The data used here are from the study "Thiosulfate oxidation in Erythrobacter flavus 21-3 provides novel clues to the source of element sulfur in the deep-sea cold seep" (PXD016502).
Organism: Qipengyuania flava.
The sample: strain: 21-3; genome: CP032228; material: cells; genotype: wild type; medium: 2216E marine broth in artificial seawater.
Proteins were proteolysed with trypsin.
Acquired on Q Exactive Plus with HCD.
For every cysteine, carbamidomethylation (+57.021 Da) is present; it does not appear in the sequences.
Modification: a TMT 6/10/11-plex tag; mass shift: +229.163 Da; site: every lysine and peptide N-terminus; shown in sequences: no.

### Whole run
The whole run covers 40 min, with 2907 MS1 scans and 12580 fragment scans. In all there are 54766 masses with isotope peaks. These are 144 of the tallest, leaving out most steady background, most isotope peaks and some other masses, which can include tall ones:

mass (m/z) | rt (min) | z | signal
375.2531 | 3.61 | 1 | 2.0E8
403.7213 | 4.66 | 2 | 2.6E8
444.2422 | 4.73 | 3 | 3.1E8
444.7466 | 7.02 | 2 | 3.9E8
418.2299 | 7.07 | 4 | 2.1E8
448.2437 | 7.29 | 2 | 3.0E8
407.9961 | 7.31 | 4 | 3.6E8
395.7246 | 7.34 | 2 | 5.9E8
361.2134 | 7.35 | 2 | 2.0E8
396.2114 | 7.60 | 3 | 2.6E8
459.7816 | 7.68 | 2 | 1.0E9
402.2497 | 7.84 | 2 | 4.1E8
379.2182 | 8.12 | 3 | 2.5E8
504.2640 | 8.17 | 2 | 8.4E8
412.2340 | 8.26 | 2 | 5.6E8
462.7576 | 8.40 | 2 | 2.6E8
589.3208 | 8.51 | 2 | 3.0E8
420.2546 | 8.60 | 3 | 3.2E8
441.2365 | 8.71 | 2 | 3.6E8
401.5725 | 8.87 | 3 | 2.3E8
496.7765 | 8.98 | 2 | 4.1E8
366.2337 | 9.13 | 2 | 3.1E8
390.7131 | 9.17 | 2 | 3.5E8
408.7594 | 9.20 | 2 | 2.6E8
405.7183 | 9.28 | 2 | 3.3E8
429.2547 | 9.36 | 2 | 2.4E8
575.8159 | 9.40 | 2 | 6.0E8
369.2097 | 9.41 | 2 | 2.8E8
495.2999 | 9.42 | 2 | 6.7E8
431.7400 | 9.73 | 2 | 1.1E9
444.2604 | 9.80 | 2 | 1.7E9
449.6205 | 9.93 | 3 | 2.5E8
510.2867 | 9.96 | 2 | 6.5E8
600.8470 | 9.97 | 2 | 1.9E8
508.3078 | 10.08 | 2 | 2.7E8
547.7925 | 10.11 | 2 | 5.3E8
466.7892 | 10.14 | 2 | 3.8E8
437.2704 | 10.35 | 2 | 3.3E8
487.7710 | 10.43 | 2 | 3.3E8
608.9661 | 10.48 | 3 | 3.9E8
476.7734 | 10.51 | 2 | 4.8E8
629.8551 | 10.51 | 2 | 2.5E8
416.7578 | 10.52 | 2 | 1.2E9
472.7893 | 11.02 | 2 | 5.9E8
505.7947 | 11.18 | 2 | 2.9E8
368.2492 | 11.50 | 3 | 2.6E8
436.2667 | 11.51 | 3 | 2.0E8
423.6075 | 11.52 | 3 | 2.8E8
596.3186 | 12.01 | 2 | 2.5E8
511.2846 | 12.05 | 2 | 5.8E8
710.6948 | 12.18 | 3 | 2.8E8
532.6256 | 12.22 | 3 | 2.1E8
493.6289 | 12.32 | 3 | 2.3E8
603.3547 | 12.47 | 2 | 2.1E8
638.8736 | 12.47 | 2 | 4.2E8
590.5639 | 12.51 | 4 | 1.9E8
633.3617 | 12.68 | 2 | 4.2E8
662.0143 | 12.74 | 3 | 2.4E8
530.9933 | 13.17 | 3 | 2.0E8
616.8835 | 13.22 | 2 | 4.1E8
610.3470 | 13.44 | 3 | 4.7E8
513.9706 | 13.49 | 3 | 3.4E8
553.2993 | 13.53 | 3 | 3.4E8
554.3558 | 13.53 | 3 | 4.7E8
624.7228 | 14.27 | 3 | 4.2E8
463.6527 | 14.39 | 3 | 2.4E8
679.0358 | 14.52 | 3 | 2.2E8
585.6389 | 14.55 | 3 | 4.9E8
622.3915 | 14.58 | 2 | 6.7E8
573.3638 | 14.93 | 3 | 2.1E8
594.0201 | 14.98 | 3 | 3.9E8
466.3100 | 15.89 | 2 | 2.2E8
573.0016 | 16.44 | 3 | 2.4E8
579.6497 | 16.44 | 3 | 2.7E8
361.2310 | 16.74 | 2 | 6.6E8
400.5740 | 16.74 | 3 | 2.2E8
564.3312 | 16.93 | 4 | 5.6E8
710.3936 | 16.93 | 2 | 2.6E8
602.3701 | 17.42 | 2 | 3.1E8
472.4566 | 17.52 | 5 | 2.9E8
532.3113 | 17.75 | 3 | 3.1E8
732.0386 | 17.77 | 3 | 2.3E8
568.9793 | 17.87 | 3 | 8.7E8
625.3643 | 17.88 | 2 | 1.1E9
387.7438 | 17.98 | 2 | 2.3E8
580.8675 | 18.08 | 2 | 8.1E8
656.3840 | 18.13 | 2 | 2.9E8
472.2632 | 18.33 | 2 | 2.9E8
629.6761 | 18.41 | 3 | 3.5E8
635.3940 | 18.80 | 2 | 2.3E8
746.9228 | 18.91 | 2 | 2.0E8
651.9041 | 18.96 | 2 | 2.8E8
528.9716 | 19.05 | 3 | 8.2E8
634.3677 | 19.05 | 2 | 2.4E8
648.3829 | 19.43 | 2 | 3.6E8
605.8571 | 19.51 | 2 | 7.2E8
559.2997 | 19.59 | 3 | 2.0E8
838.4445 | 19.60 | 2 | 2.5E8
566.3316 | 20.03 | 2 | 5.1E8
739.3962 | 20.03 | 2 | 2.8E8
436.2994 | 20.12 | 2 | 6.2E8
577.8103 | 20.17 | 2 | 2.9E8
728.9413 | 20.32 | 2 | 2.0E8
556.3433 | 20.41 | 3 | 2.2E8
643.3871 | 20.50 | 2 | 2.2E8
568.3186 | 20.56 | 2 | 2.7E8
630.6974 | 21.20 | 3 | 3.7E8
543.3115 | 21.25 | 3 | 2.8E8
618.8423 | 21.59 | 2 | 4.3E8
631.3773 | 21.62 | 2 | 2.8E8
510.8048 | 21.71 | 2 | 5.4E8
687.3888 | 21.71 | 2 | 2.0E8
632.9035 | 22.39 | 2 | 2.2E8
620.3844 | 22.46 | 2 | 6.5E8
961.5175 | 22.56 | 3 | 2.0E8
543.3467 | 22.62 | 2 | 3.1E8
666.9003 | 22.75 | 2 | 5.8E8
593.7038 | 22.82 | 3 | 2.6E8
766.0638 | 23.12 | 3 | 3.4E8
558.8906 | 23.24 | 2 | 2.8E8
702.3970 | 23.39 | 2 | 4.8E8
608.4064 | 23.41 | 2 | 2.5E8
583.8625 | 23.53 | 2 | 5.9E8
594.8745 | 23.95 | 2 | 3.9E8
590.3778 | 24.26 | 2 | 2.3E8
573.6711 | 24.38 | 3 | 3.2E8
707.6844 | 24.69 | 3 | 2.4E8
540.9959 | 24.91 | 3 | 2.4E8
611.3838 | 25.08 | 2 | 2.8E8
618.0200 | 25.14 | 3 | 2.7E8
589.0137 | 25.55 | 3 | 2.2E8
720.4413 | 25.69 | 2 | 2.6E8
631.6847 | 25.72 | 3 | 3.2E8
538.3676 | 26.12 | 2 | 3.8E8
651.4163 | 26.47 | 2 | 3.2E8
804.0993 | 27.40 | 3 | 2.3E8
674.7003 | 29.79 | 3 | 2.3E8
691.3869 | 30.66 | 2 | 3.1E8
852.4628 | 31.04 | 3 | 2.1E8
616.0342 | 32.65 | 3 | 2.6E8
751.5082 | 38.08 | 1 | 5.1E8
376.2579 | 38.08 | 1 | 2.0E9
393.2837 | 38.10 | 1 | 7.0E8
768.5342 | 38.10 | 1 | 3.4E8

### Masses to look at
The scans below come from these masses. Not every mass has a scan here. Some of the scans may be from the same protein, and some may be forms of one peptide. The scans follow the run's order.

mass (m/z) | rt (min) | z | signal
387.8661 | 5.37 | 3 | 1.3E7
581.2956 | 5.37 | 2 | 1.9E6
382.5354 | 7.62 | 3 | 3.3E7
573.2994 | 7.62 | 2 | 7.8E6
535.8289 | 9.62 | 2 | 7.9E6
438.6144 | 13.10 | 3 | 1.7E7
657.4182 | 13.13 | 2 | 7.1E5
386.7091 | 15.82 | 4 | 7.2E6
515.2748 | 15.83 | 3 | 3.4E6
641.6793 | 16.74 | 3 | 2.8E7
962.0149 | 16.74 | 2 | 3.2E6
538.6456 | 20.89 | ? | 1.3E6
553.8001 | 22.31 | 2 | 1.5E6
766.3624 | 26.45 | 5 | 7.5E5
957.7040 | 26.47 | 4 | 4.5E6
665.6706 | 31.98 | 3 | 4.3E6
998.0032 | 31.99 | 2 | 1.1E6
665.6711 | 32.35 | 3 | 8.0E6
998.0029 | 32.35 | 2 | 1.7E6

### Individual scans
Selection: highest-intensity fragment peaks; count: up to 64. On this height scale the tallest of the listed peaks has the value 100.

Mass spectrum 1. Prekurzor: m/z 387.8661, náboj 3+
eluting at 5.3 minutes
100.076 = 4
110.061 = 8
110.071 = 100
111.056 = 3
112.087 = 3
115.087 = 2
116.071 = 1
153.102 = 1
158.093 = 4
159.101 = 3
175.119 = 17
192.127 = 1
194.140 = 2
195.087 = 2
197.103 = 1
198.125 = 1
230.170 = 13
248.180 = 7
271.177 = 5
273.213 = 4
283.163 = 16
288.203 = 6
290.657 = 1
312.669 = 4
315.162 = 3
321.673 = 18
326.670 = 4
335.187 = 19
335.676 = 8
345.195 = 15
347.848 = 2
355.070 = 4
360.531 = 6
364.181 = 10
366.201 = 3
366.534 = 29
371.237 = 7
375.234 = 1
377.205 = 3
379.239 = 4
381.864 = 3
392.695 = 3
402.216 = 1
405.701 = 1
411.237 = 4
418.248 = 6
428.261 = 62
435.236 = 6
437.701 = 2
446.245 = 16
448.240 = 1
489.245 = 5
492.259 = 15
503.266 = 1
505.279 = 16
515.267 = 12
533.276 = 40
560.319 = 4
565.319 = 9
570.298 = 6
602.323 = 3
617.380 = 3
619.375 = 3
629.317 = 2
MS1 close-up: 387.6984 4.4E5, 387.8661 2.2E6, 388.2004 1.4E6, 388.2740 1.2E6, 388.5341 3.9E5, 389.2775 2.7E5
Assigned peaks: 175.119 -> y1 +R; 288.203 -> y2 +I; 435.236 -> y3 +M(+15.99); 492.259 -> y4 +G; 629.317 -> y5 +H; 315.162 -> y5^2+; 345.195 -> b1 +D; 446.245 -> b2 +T; 533.276 -> b3 +S; 364.181 -> b5^2+ +HG; 437.701 -> b6^2+ +M(+15.99); 158.093 -> y1-17; 271.177 -> y2-17; 371.237 -> y3-64; 428.261 -> y4-64; 565.319 -> y5-64; 283.163 -> y5-64^2+; 515.267 -> b3-18; 326.670 -> b4-18^2+; 418.248 -> a2; 505.279 -> a3; 366.534 -> prec-64^3+; 381.864 -> prec-18^3+; 195.087 -> int(HG); 110.071 -> imm H; 112.087 -> imm R-17; 230.170 -> intact tag
Candidate peptides: {"DTSHGM(+15.99)IR": "very high"}
From: Peptide methionine sulfoxide reductase MsrB (msrB, A0A222ESD5, Qipengyuania flava)

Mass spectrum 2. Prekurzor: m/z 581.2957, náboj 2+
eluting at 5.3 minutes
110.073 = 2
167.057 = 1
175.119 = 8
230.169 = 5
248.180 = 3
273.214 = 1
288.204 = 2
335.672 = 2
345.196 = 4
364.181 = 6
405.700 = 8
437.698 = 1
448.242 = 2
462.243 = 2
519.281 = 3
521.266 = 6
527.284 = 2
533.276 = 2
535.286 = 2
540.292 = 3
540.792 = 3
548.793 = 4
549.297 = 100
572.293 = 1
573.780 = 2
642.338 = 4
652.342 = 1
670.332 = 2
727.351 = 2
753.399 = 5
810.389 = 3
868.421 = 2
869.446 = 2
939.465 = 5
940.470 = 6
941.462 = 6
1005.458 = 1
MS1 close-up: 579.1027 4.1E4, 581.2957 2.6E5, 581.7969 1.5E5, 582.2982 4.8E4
Same neutral mass as scan 1, in a different charge state and at about the same time. The peaks in common include scan 1's b1, b3, b5^2+, b6^2+, y1 and y2.
Assigned peaks: 175.119 -> y1 +R; 288.204 -> y2 +I; 345.196 -> b1 +D; 533.276 -> b3 +TS; 670.332 -> b4 +H; 335.672 -> b4^2+; 727.351 -> b5 +G; 364.181 -> b5^2+; 437.698 -> b6^2+ +M(+15.99); 753.399 -> y7-64; 810.389 -> b6-64; 642.338 -> a4; 549.297 -> prec-64^2+; 572.293 -> prec-18^2+; 110.073 -> imm H; 230.169 -> intact tag
Candidate peptides: {"DTSHGM(+15.99)IR": "high"}
From: Peptide methionine sulfoxide reductase MsrB (msrB, A0A222ESD5, Qipengyuania flava)

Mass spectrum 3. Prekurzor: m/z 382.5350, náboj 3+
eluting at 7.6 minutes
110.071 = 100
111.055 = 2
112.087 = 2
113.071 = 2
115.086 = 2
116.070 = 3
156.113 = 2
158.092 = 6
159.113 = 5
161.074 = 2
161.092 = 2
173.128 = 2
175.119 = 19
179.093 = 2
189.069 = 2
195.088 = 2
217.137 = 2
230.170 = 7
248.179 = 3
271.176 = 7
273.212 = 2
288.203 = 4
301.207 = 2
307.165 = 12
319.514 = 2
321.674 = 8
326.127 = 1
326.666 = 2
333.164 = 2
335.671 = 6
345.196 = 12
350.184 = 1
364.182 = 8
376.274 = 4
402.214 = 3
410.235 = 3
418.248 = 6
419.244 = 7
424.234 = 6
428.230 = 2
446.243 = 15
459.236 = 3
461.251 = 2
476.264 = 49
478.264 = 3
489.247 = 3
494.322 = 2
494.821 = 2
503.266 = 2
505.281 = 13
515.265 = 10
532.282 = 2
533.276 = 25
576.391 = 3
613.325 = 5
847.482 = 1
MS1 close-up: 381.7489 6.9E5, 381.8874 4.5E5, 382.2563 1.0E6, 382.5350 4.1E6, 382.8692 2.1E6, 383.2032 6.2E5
Against scan 1, the neutral mass is about 15.99 Da lighter. The peaks in common include that scan's b1, b2, b3, b5^2+, y1 and y2. Shifted by that mass, divided by the ion's charge: that scan's y3 to 419.244, y4 to 476.264, y5 to 613.325, y5^2+ to 307.165.
Assigned peaks: 175.119 -> y1 +R; 288.203 -> y2 +I; 419.244 -> y3 +M; 476.264 -> y4 +G; 613.325 -> y5 +H; 307.165 -> y5^2+; 345.196 -> b1 +D; 446.243 -> b2 +T; 533.276 -> b3 +S; 335.671 -> b4^2+ +H; 364.182 -> b5^2+ +G; 158.092 -> y1-17; 271.176 -> y2-17; 402.214 -> y3-17; 459.236 -> y4-17; 428.230 -> b2-18; 515.265 -> b3-18; 326.666 -> b4-18^2+; 418.248 -> a2; 505.281 -> a3; 161.074 -> int(GM-28); 189.069 -> int(GM); 195.088 -> int(HG); 326.127 -> int(HGM); 110.071 -> imm H; 112.087 -> imm R-17; 230.170 -> intact tag
Candidate peptides: {"DTSHGMIR": "very high"}
From: Peptide methionine sulfoxide reductase MsrB (msrB, A0A222ESD5, Qipengyuania flava)

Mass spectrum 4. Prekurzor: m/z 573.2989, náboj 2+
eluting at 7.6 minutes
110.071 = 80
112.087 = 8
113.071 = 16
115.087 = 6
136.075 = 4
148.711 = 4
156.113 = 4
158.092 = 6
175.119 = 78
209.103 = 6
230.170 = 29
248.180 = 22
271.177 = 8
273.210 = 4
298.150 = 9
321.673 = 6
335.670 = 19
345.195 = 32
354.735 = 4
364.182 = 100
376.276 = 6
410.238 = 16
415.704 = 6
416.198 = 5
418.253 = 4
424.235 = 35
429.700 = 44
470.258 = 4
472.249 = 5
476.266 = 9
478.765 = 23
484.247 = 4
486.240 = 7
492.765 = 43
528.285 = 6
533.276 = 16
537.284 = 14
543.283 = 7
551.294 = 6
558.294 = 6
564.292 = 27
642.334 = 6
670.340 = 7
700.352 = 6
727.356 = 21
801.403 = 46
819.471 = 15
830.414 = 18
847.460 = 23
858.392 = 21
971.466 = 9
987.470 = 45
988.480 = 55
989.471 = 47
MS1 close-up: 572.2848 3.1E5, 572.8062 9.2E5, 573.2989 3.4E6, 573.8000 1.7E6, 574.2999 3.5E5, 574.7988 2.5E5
The same neutral mass as scan 3, at another charge and at about the same time. Shared peaks include that scan's b1, b3, b4^2+, b5^2+, y1 and y4.
Assigned peaks: 175.119 -> y1 +R; 476.266 -> y4 +GMI; 700.352 -> y6 +SH; 801.403 -> y7 +T; 345.195 -> b1 +D; 533.276 -> b3 +TS; 670.340 -> b4 +H; 335.670 -> b4^2+; 727.356 -> b5 +G; 364.182 -> b5^2+; 858.392 -> b6 +M; 429.700 -> b6^2+; 971.466 -> b7 +I; 486.240 -> b7^2+; 158.092 -> y1-17; 271.177 -> y2-17; 418.253 -> a2; 564.292 -> prec-18^2+; 110.071 -> imm H; 112.087 -> imm R-17; 230.170 -> intact tag
Candidate peptides: {"DTSHGMIR": "very high"}
From: Peptide methionine sulfoxide reductase MsrB (msrB, A0A222ESD5, Qipengyuania flava)

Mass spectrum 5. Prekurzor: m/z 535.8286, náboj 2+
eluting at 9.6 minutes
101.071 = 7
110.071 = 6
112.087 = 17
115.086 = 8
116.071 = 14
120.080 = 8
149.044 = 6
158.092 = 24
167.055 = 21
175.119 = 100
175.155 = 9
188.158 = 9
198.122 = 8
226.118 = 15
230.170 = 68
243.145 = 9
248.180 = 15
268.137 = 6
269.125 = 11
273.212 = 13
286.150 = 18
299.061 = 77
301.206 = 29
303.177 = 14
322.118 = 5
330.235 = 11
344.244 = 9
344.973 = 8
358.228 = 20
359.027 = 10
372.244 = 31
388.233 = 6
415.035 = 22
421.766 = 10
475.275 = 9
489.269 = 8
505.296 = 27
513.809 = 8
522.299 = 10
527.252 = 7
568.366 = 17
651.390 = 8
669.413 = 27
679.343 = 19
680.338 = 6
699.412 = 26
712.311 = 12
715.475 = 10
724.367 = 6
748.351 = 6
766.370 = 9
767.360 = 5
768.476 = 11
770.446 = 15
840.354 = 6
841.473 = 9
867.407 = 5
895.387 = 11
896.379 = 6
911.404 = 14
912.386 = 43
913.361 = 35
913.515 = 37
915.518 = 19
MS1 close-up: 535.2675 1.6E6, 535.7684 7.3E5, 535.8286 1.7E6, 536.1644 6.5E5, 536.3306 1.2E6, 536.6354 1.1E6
Assigned peaks: 175.119 -> y1 +R; 303.177 -> y2 +Q; 699.412 -> y6; 770.446 -> y7 +A; 301.206 -> b1 +A; 372.244 -> b2 +A; 568.366 -> b4 +PV; 669.413 -> b5 +T; 768.476 -> b6 +V; 158.092 -> y1-17; 286.150 -> y2-17; 243.145 -> y4-18^2+; 273.212 -> a1; 101.071 -> imm Q; 112.087 -> imm R-17; 230.170 -> intact tag
Candidate peptides: {"AAPVTVQR": "very high"}
From: Glutathione synthetase (gshB, A0A5P6NC91, Qipengyuania flava)

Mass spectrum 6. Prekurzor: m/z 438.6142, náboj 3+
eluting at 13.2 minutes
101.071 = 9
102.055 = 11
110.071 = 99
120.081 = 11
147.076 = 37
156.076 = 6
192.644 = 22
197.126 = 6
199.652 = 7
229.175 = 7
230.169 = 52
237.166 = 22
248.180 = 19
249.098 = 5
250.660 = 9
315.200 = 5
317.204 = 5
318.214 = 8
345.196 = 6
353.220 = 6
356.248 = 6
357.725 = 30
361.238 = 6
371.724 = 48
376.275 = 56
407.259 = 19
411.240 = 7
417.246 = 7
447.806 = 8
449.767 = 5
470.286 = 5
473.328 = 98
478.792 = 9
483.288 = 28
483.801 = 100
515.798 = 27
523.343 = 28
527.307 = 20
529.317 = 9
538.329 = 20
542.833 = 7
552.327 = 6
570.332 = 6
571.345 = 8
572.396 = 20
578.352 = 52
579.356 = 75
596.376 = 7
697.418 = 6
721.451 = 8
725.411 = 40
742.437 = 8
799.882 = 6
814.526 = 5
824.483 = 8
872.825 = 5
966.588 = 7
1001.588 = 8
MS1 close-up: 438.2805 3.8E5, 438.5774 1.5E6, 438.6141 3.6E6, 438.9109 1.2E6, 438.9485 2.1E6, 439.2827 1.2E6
Assigned peaks: 376.275 -> y1 +K; 473.328 -> y2 +P; 237.166 -> y2^2+; 572.396 -> y3 +V; 814.526 -> y5 +LE; 250.660 -> b2^2+ +NR; 742.437 -> b4 +LE; 371.724 -> b4^2+; 483.288 -> b2-17; 596.376 -> b3-17; 725.411 -> b4-17; 824.483 -> b5-17; 102.055 -> imm E; 230.169 -> intact tag
Candidate peptides: {"NRLEVPK": "high"}
From: Large ribosomal subunit protein uL5 (rplE, A0A222ETJ1, Qipengyuania flava)

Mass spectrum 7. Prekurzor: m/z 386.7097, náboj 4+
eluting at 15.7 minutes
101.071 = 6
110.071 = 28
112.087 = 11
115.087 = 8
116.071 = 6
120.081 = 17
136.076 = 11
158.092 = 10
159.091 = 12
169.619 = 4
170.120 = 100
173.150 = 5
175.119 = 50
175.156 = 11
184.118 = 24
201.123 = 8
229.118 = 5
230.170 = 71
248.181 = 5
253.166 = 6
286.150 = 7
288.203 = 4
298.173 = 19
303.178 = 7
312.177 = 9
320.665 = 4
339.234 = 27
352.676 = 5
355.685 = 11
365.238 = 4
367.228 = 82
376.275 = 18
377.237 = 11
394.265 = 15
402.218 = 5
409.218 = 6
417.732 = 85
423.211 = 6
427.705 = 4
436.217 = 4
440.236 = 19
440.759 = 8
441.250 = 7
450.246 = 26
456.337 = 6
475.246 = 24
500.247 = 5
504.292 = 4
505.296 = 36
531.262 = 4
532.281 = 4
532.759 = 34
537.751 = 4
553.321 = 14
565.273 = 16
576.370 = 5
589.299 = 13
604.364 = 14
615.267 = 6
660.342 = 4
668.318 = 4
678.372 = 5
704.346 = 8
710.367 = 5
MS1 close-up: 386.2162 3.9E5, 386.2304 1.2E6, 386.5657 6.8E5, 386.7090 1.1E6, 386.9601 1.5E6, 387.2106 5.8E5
Assigned peaks: 175.119 -> y1 +R; 303.178 -> y2 +Q; 450.246 -> y3 +F; 565.273 -> y4 +D; 417.732 -> y6^2+ +LR; 475.246 -> y7^2+ +D; 532.759 -> y8^2+ +D; 589.299 -> y9^2+ +L; 367.228 -> b1 +H; 184.118 -> b1^2+; 298.173 -> b3^2+ +LD; 710.367 -> b4 +D; 355.685 -> b4^2+; 158.092 -> y1-17; 286.150 -> y2-17; 704.346 -> y5-17; 352.676 -> y5-17^2+; 409.218 -> y6-17^2+; 339.234 -> a1; 201.123 -> int(LD-28); 229.118 -> int(LD); 500.247 -> int(DDLR); 101.071 -> imm Q; 110.071 -> imm H; 112.087 -> imm R-17; 120.081 -> imm F; 230.170 -> intact tag
Candidate peptides: {"HLDDLRDFQR": "very high"}
From: Glutathione synthetase (gshB, A0A5P6NC91, Qipengyuania flava)

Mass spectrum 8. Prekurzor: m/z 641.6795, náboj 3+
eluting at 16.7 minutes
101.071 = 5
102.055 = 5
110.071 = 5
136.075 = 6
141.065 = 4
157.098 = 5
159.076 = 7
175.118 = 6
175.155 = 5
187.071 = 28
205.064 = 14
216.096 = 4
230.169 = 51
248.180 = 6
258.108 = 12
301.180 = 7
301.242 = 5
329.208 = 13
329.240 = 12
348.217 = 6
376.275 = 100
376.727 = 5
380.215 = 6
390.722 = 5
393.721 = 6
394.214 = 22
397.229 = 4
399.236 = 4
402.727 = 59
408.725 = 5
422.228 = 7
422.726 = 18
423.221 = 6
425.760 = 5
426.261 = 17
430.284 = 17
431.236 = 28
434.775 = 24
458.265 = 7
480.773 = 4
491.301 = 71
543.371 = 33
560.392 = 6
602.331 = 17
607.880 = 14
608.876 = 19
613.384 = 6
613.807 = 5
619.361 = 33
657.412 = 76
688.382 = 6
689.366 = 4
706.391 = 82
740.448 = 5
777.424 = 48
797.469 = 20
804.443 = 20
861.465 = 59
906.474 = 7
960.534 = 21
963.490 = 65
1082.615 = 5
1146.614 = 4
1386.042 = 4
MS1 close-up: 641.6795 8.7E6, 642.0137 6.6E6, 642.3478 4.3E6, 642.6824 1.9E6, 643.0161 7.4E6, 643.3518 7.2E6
Assigned peaks: 376.275 -> y1 +K; 491.301 -> y2 +D; 619.361 -> y3 +Q; 706.391 -> y4 +S; 777.424 -> y5 +A; 906.474 -> y6 +E; 963.490 -> y7 +G; 329.240 -> b1 +V; 430.284 -> b2 +T; 543.371 -> b3 +L; 657.412 -> b4 +N; 804.443 -> b5 +M(+15.99); 861.465 -> b6 +G; 960.534 -> b7 +V; 1146.614 -> b9 +GE; 602.331 -> y3-17; 301.180 -> y3-18^2+; 688.382 -> y4-18; 689.366 -> y4-17; 380.215 -> y5-18^2+; 740.448 -> b5-64; 797.469 -> b6-64; 301.242 -> a1; 141.065 -> int(AS-18); 157.098 -> int(GV); 159.076 -> int(AS); 187.071 -> int(GE); 205.064 -> int(M(+15.99)G); 216.096 -> int(SQ); 258.108 -> int(GEA); 101.071 -> imm Q; 102.055 -> imm E; 230.169 -> intact tag
Candidate peptides: {"VTLNM(+15.99)GVGEASQDK": "very high"}
From: Large ribosomal subunit protein uL5 (rplE, A0A222ETJ1, Qipengyuania flava)

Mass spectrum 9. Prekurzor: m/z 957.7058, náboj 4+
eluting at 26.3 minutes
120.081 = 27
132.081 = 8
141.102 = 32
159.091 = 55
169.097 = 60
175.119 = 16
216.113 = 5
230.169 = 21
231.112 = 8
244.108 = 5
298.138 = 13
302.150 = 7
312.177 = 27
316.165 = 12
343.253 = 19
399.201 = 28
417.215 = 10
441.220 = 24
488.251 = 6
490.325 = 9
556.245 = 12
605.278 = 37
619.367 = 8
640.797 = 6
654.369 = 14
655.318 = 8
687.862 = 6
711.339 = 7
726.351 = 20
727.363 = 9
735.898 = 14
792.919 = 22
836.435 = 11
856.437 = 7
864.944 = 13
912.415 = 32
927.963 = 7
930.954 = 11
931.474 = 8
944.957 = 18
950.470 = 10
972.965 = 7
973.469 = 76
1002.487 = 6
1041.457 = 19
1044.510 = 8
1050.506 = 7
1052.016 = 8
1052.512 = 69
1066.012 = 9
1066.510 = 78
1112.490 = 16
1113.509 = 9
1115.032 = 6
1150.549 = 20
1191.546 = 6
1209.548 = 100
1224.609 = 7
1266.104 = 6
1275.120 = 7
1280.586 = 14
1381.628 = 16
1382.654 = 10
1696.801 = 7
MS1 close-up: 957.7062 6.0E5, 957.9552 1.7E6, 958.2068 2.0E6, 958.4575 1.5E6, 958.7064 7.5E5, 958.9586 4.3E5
Assigned peaks: 175.119 -> y1 +R; 312.177 -> y2 +H; 441.220 -> y3 +E; 556.245 -> y4 +D; 655.318 -> y5 +V; 726.351 -> y6 +A; 912.415 -> y8 +GE; 1041.457 -> y9 +E; 1112.490 -> y10 +A; 1209.548 -> y11 +P; 605.278 -> y11^2+; 1280.586 -> y12 +A; 640.797 -> y12^2+; 1381.628 -> y13 +T; 1696.801 -> y16 +PAF; 1113.509 -> y28^3+; 343.253 -> b1 +L; 490.325 -> b2 +F; 619.367 -> b3 +E; 950.470 -> b6 +SED; 654.369 -> b7^2+ +K; 735.898 -> b8^2+ +Y; 792.919 -> b9^2+ +N; 836.435 -> b10^2+ +S; 864.944 -> b11^2+ +G; 944.957 -> b12^2+ +C; 973.469 -> b13^2+ +G; 1066.510 -> b14^2+ +W; 1115.032 -> b15^2+ +P; 1150.549 -> b16^2+ +A; 1191.546 -> y11-18; 856.437 -> b11-17^2+; 1266.104 -> b18-17^2+; 141.102 -> int(PA-28); 169.097 -> int(PA); 216.113 -> int(GW-28); 244.108 -> int(GW); 298.138 -> int(PAE); 316.165 -> int(PAF); 417.215 -> int(PAFT); 488.251 -> int(PAFTA); 120.081 -> imm F; 159.091 -> imm W; 230.169 -> intact tag
Candidate peptides: {"LFESEDKYNSGCGWPAFTAPAEGEAVDEHR": "very high"}
From: Peptide methionine sulfoxide reductase MsrB (msrB, A0A222ESD5, Qipengyuania flava)

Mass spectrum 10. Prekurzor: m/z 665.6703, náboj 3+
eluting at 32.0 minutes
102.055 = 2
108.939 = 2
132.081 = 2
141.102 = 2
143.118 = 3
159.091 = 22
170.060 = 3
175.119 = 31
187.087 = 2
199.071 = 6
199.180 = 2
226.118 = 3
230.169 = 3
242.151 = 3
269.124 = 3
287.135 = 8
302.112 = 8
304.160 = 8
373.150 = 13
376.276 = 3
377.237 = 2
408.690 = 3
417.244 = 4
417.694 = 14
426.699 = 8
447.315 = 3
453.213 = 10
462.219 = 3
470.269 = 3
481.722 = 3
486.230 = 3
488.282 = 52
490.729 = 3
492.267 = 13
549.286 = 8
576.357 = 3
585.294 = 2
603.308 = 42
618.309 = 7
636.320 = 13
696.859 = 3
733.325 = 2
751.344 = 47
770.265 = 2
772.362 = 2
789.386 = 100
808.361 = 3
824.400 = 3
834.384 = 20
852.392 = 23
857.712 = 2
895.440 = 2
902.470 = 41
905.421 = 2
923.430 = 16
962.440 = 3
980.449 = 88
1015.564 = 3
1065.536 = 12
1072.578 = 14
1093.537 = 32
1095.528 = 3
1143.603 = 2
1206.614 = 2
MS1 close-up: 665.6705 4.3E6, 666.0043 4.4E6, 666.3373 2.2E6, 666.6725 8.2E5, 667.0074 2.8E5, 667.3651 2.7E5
Assigned peaks: 175.119 -> y1 +R; 304.160 -> y2 +E; 417.244 -> y3 +I; 488.282 -> y4 +A; 603.308 -> y5 +D; 789.386 -> y6 +W; 902.470 -> y7 +I; 1015.564 -> y8 +L; 1072.578 -> y9 +G; 1143.603 -> y10 +A; 377.237 -> b1 +F; 492.267 -> b2 +N(+0.98); 549.286 -> b3 +G; 636.320 -> b4 +S; 751.344 -> b5 +D; 852.392 -> b6 +T; 923.430 -> b7 +A; 980.449 -> b8 +G; 1093.537 -> b9 +L; 1206.614 -> b10 +I; 287.135 -> y2-17; 470.269 -> y4-18; 585.294 -> y5-18; 772.362 -> y6-17; 618.309 -> b4-18; 834.384 -> b6-18; 905.421 -> b7-18; 962.440 -> b8-18; 824.400 -> a6; 895.440 -> a7; 1065.536 -> a9; 242.151 -> int(AGL); 302.112 -> int(WD); 373.150 -> int(WDA); 486.230 -> int(IWDA); 102.055 -> imm E; 159.091 -> imm W; 230.169 -> intact tag
Candidate peptides: {"FN(+0.98)GSDTAGLIWDAIER": "very high"}
From: Glutathione synthetase (gshB, A0A5P6NC91, Qipengyuania flava)

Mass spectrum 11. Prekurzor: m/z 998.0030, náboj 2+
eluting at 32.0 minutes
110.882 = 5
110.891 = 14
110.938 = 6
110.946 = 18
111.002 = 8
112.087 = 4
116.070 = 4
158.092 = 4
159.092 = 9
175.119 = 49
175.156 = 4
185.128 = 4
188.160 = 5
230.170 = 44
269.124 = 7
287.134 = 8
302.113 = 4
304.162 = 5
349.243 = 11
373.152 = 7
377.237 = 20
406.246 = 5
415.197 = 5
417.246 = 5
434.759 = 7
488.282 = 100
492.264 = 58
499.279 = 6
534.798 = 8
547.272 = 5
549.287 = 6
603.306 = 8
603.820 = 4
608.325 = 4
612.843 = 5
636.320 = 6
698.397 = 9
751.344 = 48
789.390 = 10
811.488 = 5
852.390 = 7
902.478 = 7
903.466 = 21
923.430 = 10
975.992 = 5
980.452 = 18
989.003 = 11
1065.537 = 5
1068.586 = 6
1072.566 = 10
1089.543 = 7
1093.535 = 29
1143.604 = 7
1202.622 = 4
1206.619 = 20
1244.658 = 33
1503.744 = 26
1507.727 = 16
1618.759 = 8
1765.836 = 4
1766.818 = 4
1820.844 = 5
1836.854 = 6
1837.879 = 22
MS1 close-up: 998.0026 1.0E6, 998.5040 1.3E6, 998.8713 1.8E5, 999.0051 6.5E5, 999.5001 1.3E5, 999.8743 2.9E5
Same neutral mass as scan 10, at another charge and at about the same time. Shared peaks include scan 10's y2, y3, y4, y5, y6, y7, y9 and y10.
Assigned peaks: 175.119 -> y1 +R; 304.162 -> y2 +E; 417.246 -> y3 +I; 488.282 -> y4 +A; 603.306 -> y5 +D; 789.390 -> y6 +W; 902.478 -> y7 +I; 1072.566 -> y9 +GL; 1143.604 -> y10 +A; 1244.658 -> y11 +T; 1503.744 -> y14 +GSD; 1618.759 -> y15 +N(+0.98); 377.237 -> b1 +F; 492.264 -> b2 +N(+0.98); 549.287 -> b3 +G; 636.320 -> b4 +S; 751.344 -> b5 +D; 852.390 -> b6 +T; 923.430 -> b7 +A; 980.452 -> b8 +G; 1093.535 -> b9 +L; 1206.619 -> b10 +I; 1507.727 -> b12 +WD; 158.092 -> y1-17; 287.134 -> y2-17; 499.279 -> y8-18^2+; 349.243 -> a1; 608.325 -> a4; 1065.537 -> a9; 989.003 -> prec-18^2+; 185.128 -> int(AI); 302.113 -> int(WD); 373.152 -> int(WDA); 415.197 -> int(IWD); 112.087 -> imm R-17; 159.092 -> imm W; 230.170 -> intact tag
Candidate peptides: {"FN(+0.98)GSDTAGLIWDAIER": "very high"}
From: Glutathione synthetase (gshB, A0A5P6NC91, Qipengyuania flava)

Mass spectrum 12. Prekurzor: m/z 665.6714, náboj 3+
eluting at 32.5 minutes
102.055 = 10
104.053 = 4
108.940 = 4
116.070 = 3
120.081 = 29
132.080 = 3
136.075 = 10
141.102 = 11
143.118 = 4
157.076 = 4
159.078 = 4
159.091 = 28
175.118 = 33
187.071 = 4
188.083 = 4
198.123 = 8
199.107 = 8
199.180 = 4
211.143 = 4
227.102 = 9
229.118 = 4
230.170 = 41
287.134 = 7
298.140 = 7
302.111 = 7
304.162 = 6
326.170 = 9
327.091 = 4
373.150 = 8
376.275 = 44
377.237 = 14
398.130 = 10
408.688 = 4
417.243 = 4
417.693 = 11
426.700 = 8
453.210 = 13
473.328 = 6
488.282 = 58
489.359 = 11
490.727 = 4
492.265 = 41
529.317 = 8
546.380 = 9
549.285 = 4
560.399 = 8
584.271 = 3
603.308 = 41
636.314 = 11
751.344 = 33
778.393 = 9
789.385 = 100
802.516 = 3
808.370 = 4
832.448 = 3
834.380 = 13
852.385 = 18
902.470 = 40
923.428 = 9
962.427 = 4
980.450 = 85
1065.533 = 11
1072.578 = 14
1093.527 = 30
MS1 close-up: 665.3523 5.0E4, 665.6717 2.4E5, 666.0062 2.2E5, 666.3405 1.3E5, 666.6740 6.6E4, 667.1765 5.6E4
The same neutral mass as scan 11, at another charge. The peaks in common include that scan's y1, y2, y3, y4, y5, y6, y7 and y9.
Assigned peaks: 175.118 -> y1 +R; 304.162 -> y2 +E; 417.243 -> y3 +I; 488.282 -> y4 +A; 603.308 -> y5 +D; 789.385 -> y6 +W; 902.470 -> y7 +I; 1072.578 -> y9 +GL; 377.237 -> b1 +F; 492.265 -> b2 +N(+0.98); 549.285 -> b3 +G; 636.314 -> b4 +S; 751.344 -> b5 +D; 852.385 -> b6 +T; 923.428 -> b7 +A; 980.450 -> b8 +G; 1093.527 -> b9 +L; 287.134 -> y2-17; 834.380 -> b6-18; 1065.533 -> a9; 159.078 -> int(DA-28); 187.071 -> int(DA); 302.111 -> int(WD); 373.150 -> int(WDA); 102.055 -> imm E; 120.081 -> imm F; 159.091 -> imm W; 230.170 -> intact tag
Candidate peptides: {"FN(+0.98)GSDTAGLIWDAIER": "very high"}
From: Glutathione synthetase (gshB, A0A5P6NC91, Qipengyuania flava)

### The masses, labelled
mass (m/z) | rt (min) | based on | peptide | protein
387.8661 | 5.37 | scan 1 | DTSHGM(+15.99)IR | msrB
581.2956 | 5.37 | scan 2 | DTSHGM(+15.99)IR | msrB
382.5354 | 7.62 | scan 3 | DTSHGMIR | msrB
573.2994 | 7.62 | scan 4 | DTSHGMIR | msrB
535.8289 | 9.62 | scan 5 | AAPVTVQR | gshB
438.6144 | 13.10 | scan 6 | NRLEVPK | rplE
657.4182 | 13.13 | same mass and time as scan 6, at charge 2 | NRLEVPK | rplE
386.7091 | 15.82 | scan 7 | HLDDLRDFQR | gshB
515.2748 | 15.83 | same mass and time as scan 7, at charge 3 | HLDDLRDFQR | gshB
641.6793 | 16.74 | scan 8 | VTLNM(+15.99)GVGEASQDK | rplE
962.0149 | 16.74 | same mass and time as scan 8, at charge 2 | VTLNM(+15.99)GVGEASQDK | rplE
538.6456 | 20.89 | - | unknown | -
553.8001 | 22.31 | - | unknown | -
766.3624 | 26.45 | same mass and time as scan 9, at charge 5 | LFESEDKYNSGCGWPAFTAPAEGEAVDEHR | msrB
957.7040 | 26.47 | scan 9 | LFESEDKYNSGCGWPAFTAPAEGEAVDEHR | msrB
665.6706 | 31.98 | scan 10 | FN(+0.98)GSDTAGLIWDAIER | gshB
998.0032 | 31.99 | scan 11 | FN(+0.98)GSDTAGLIWDAIER | gshB
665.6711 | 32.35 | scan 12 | FN(+0.98)GSDTAGLIWDAIER | gshB
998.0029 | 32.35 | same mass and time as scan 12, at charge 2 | FN(+0.98)GSDTAGLIWDAIER | gshB

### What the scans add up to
- Scans 1, 2, 3, 4 and 9: 2 peptides of Peptide methionine sulfoxide reductase MsrB (msrB, A0A222ESD5, Qipengyuania flava). These scans cover residues 60-97 of its 138 residues.
- Scans 5, 7, 10, 11 and 12: 3 peptides of Glutathione synthetase (gshB, A0A5P6NC91, Qipengyuania flava). These scans cover residues 60-67, 149-158 and 302-317 of its 322 residues.
- Scans 6 and 8: 2 peptides of Large ribosomal subunit protein uL5 (rplE, A0A222ETJ1, Qipengyuania flava). These scans cover residues 28-34 and 38-51 of its 192 residues.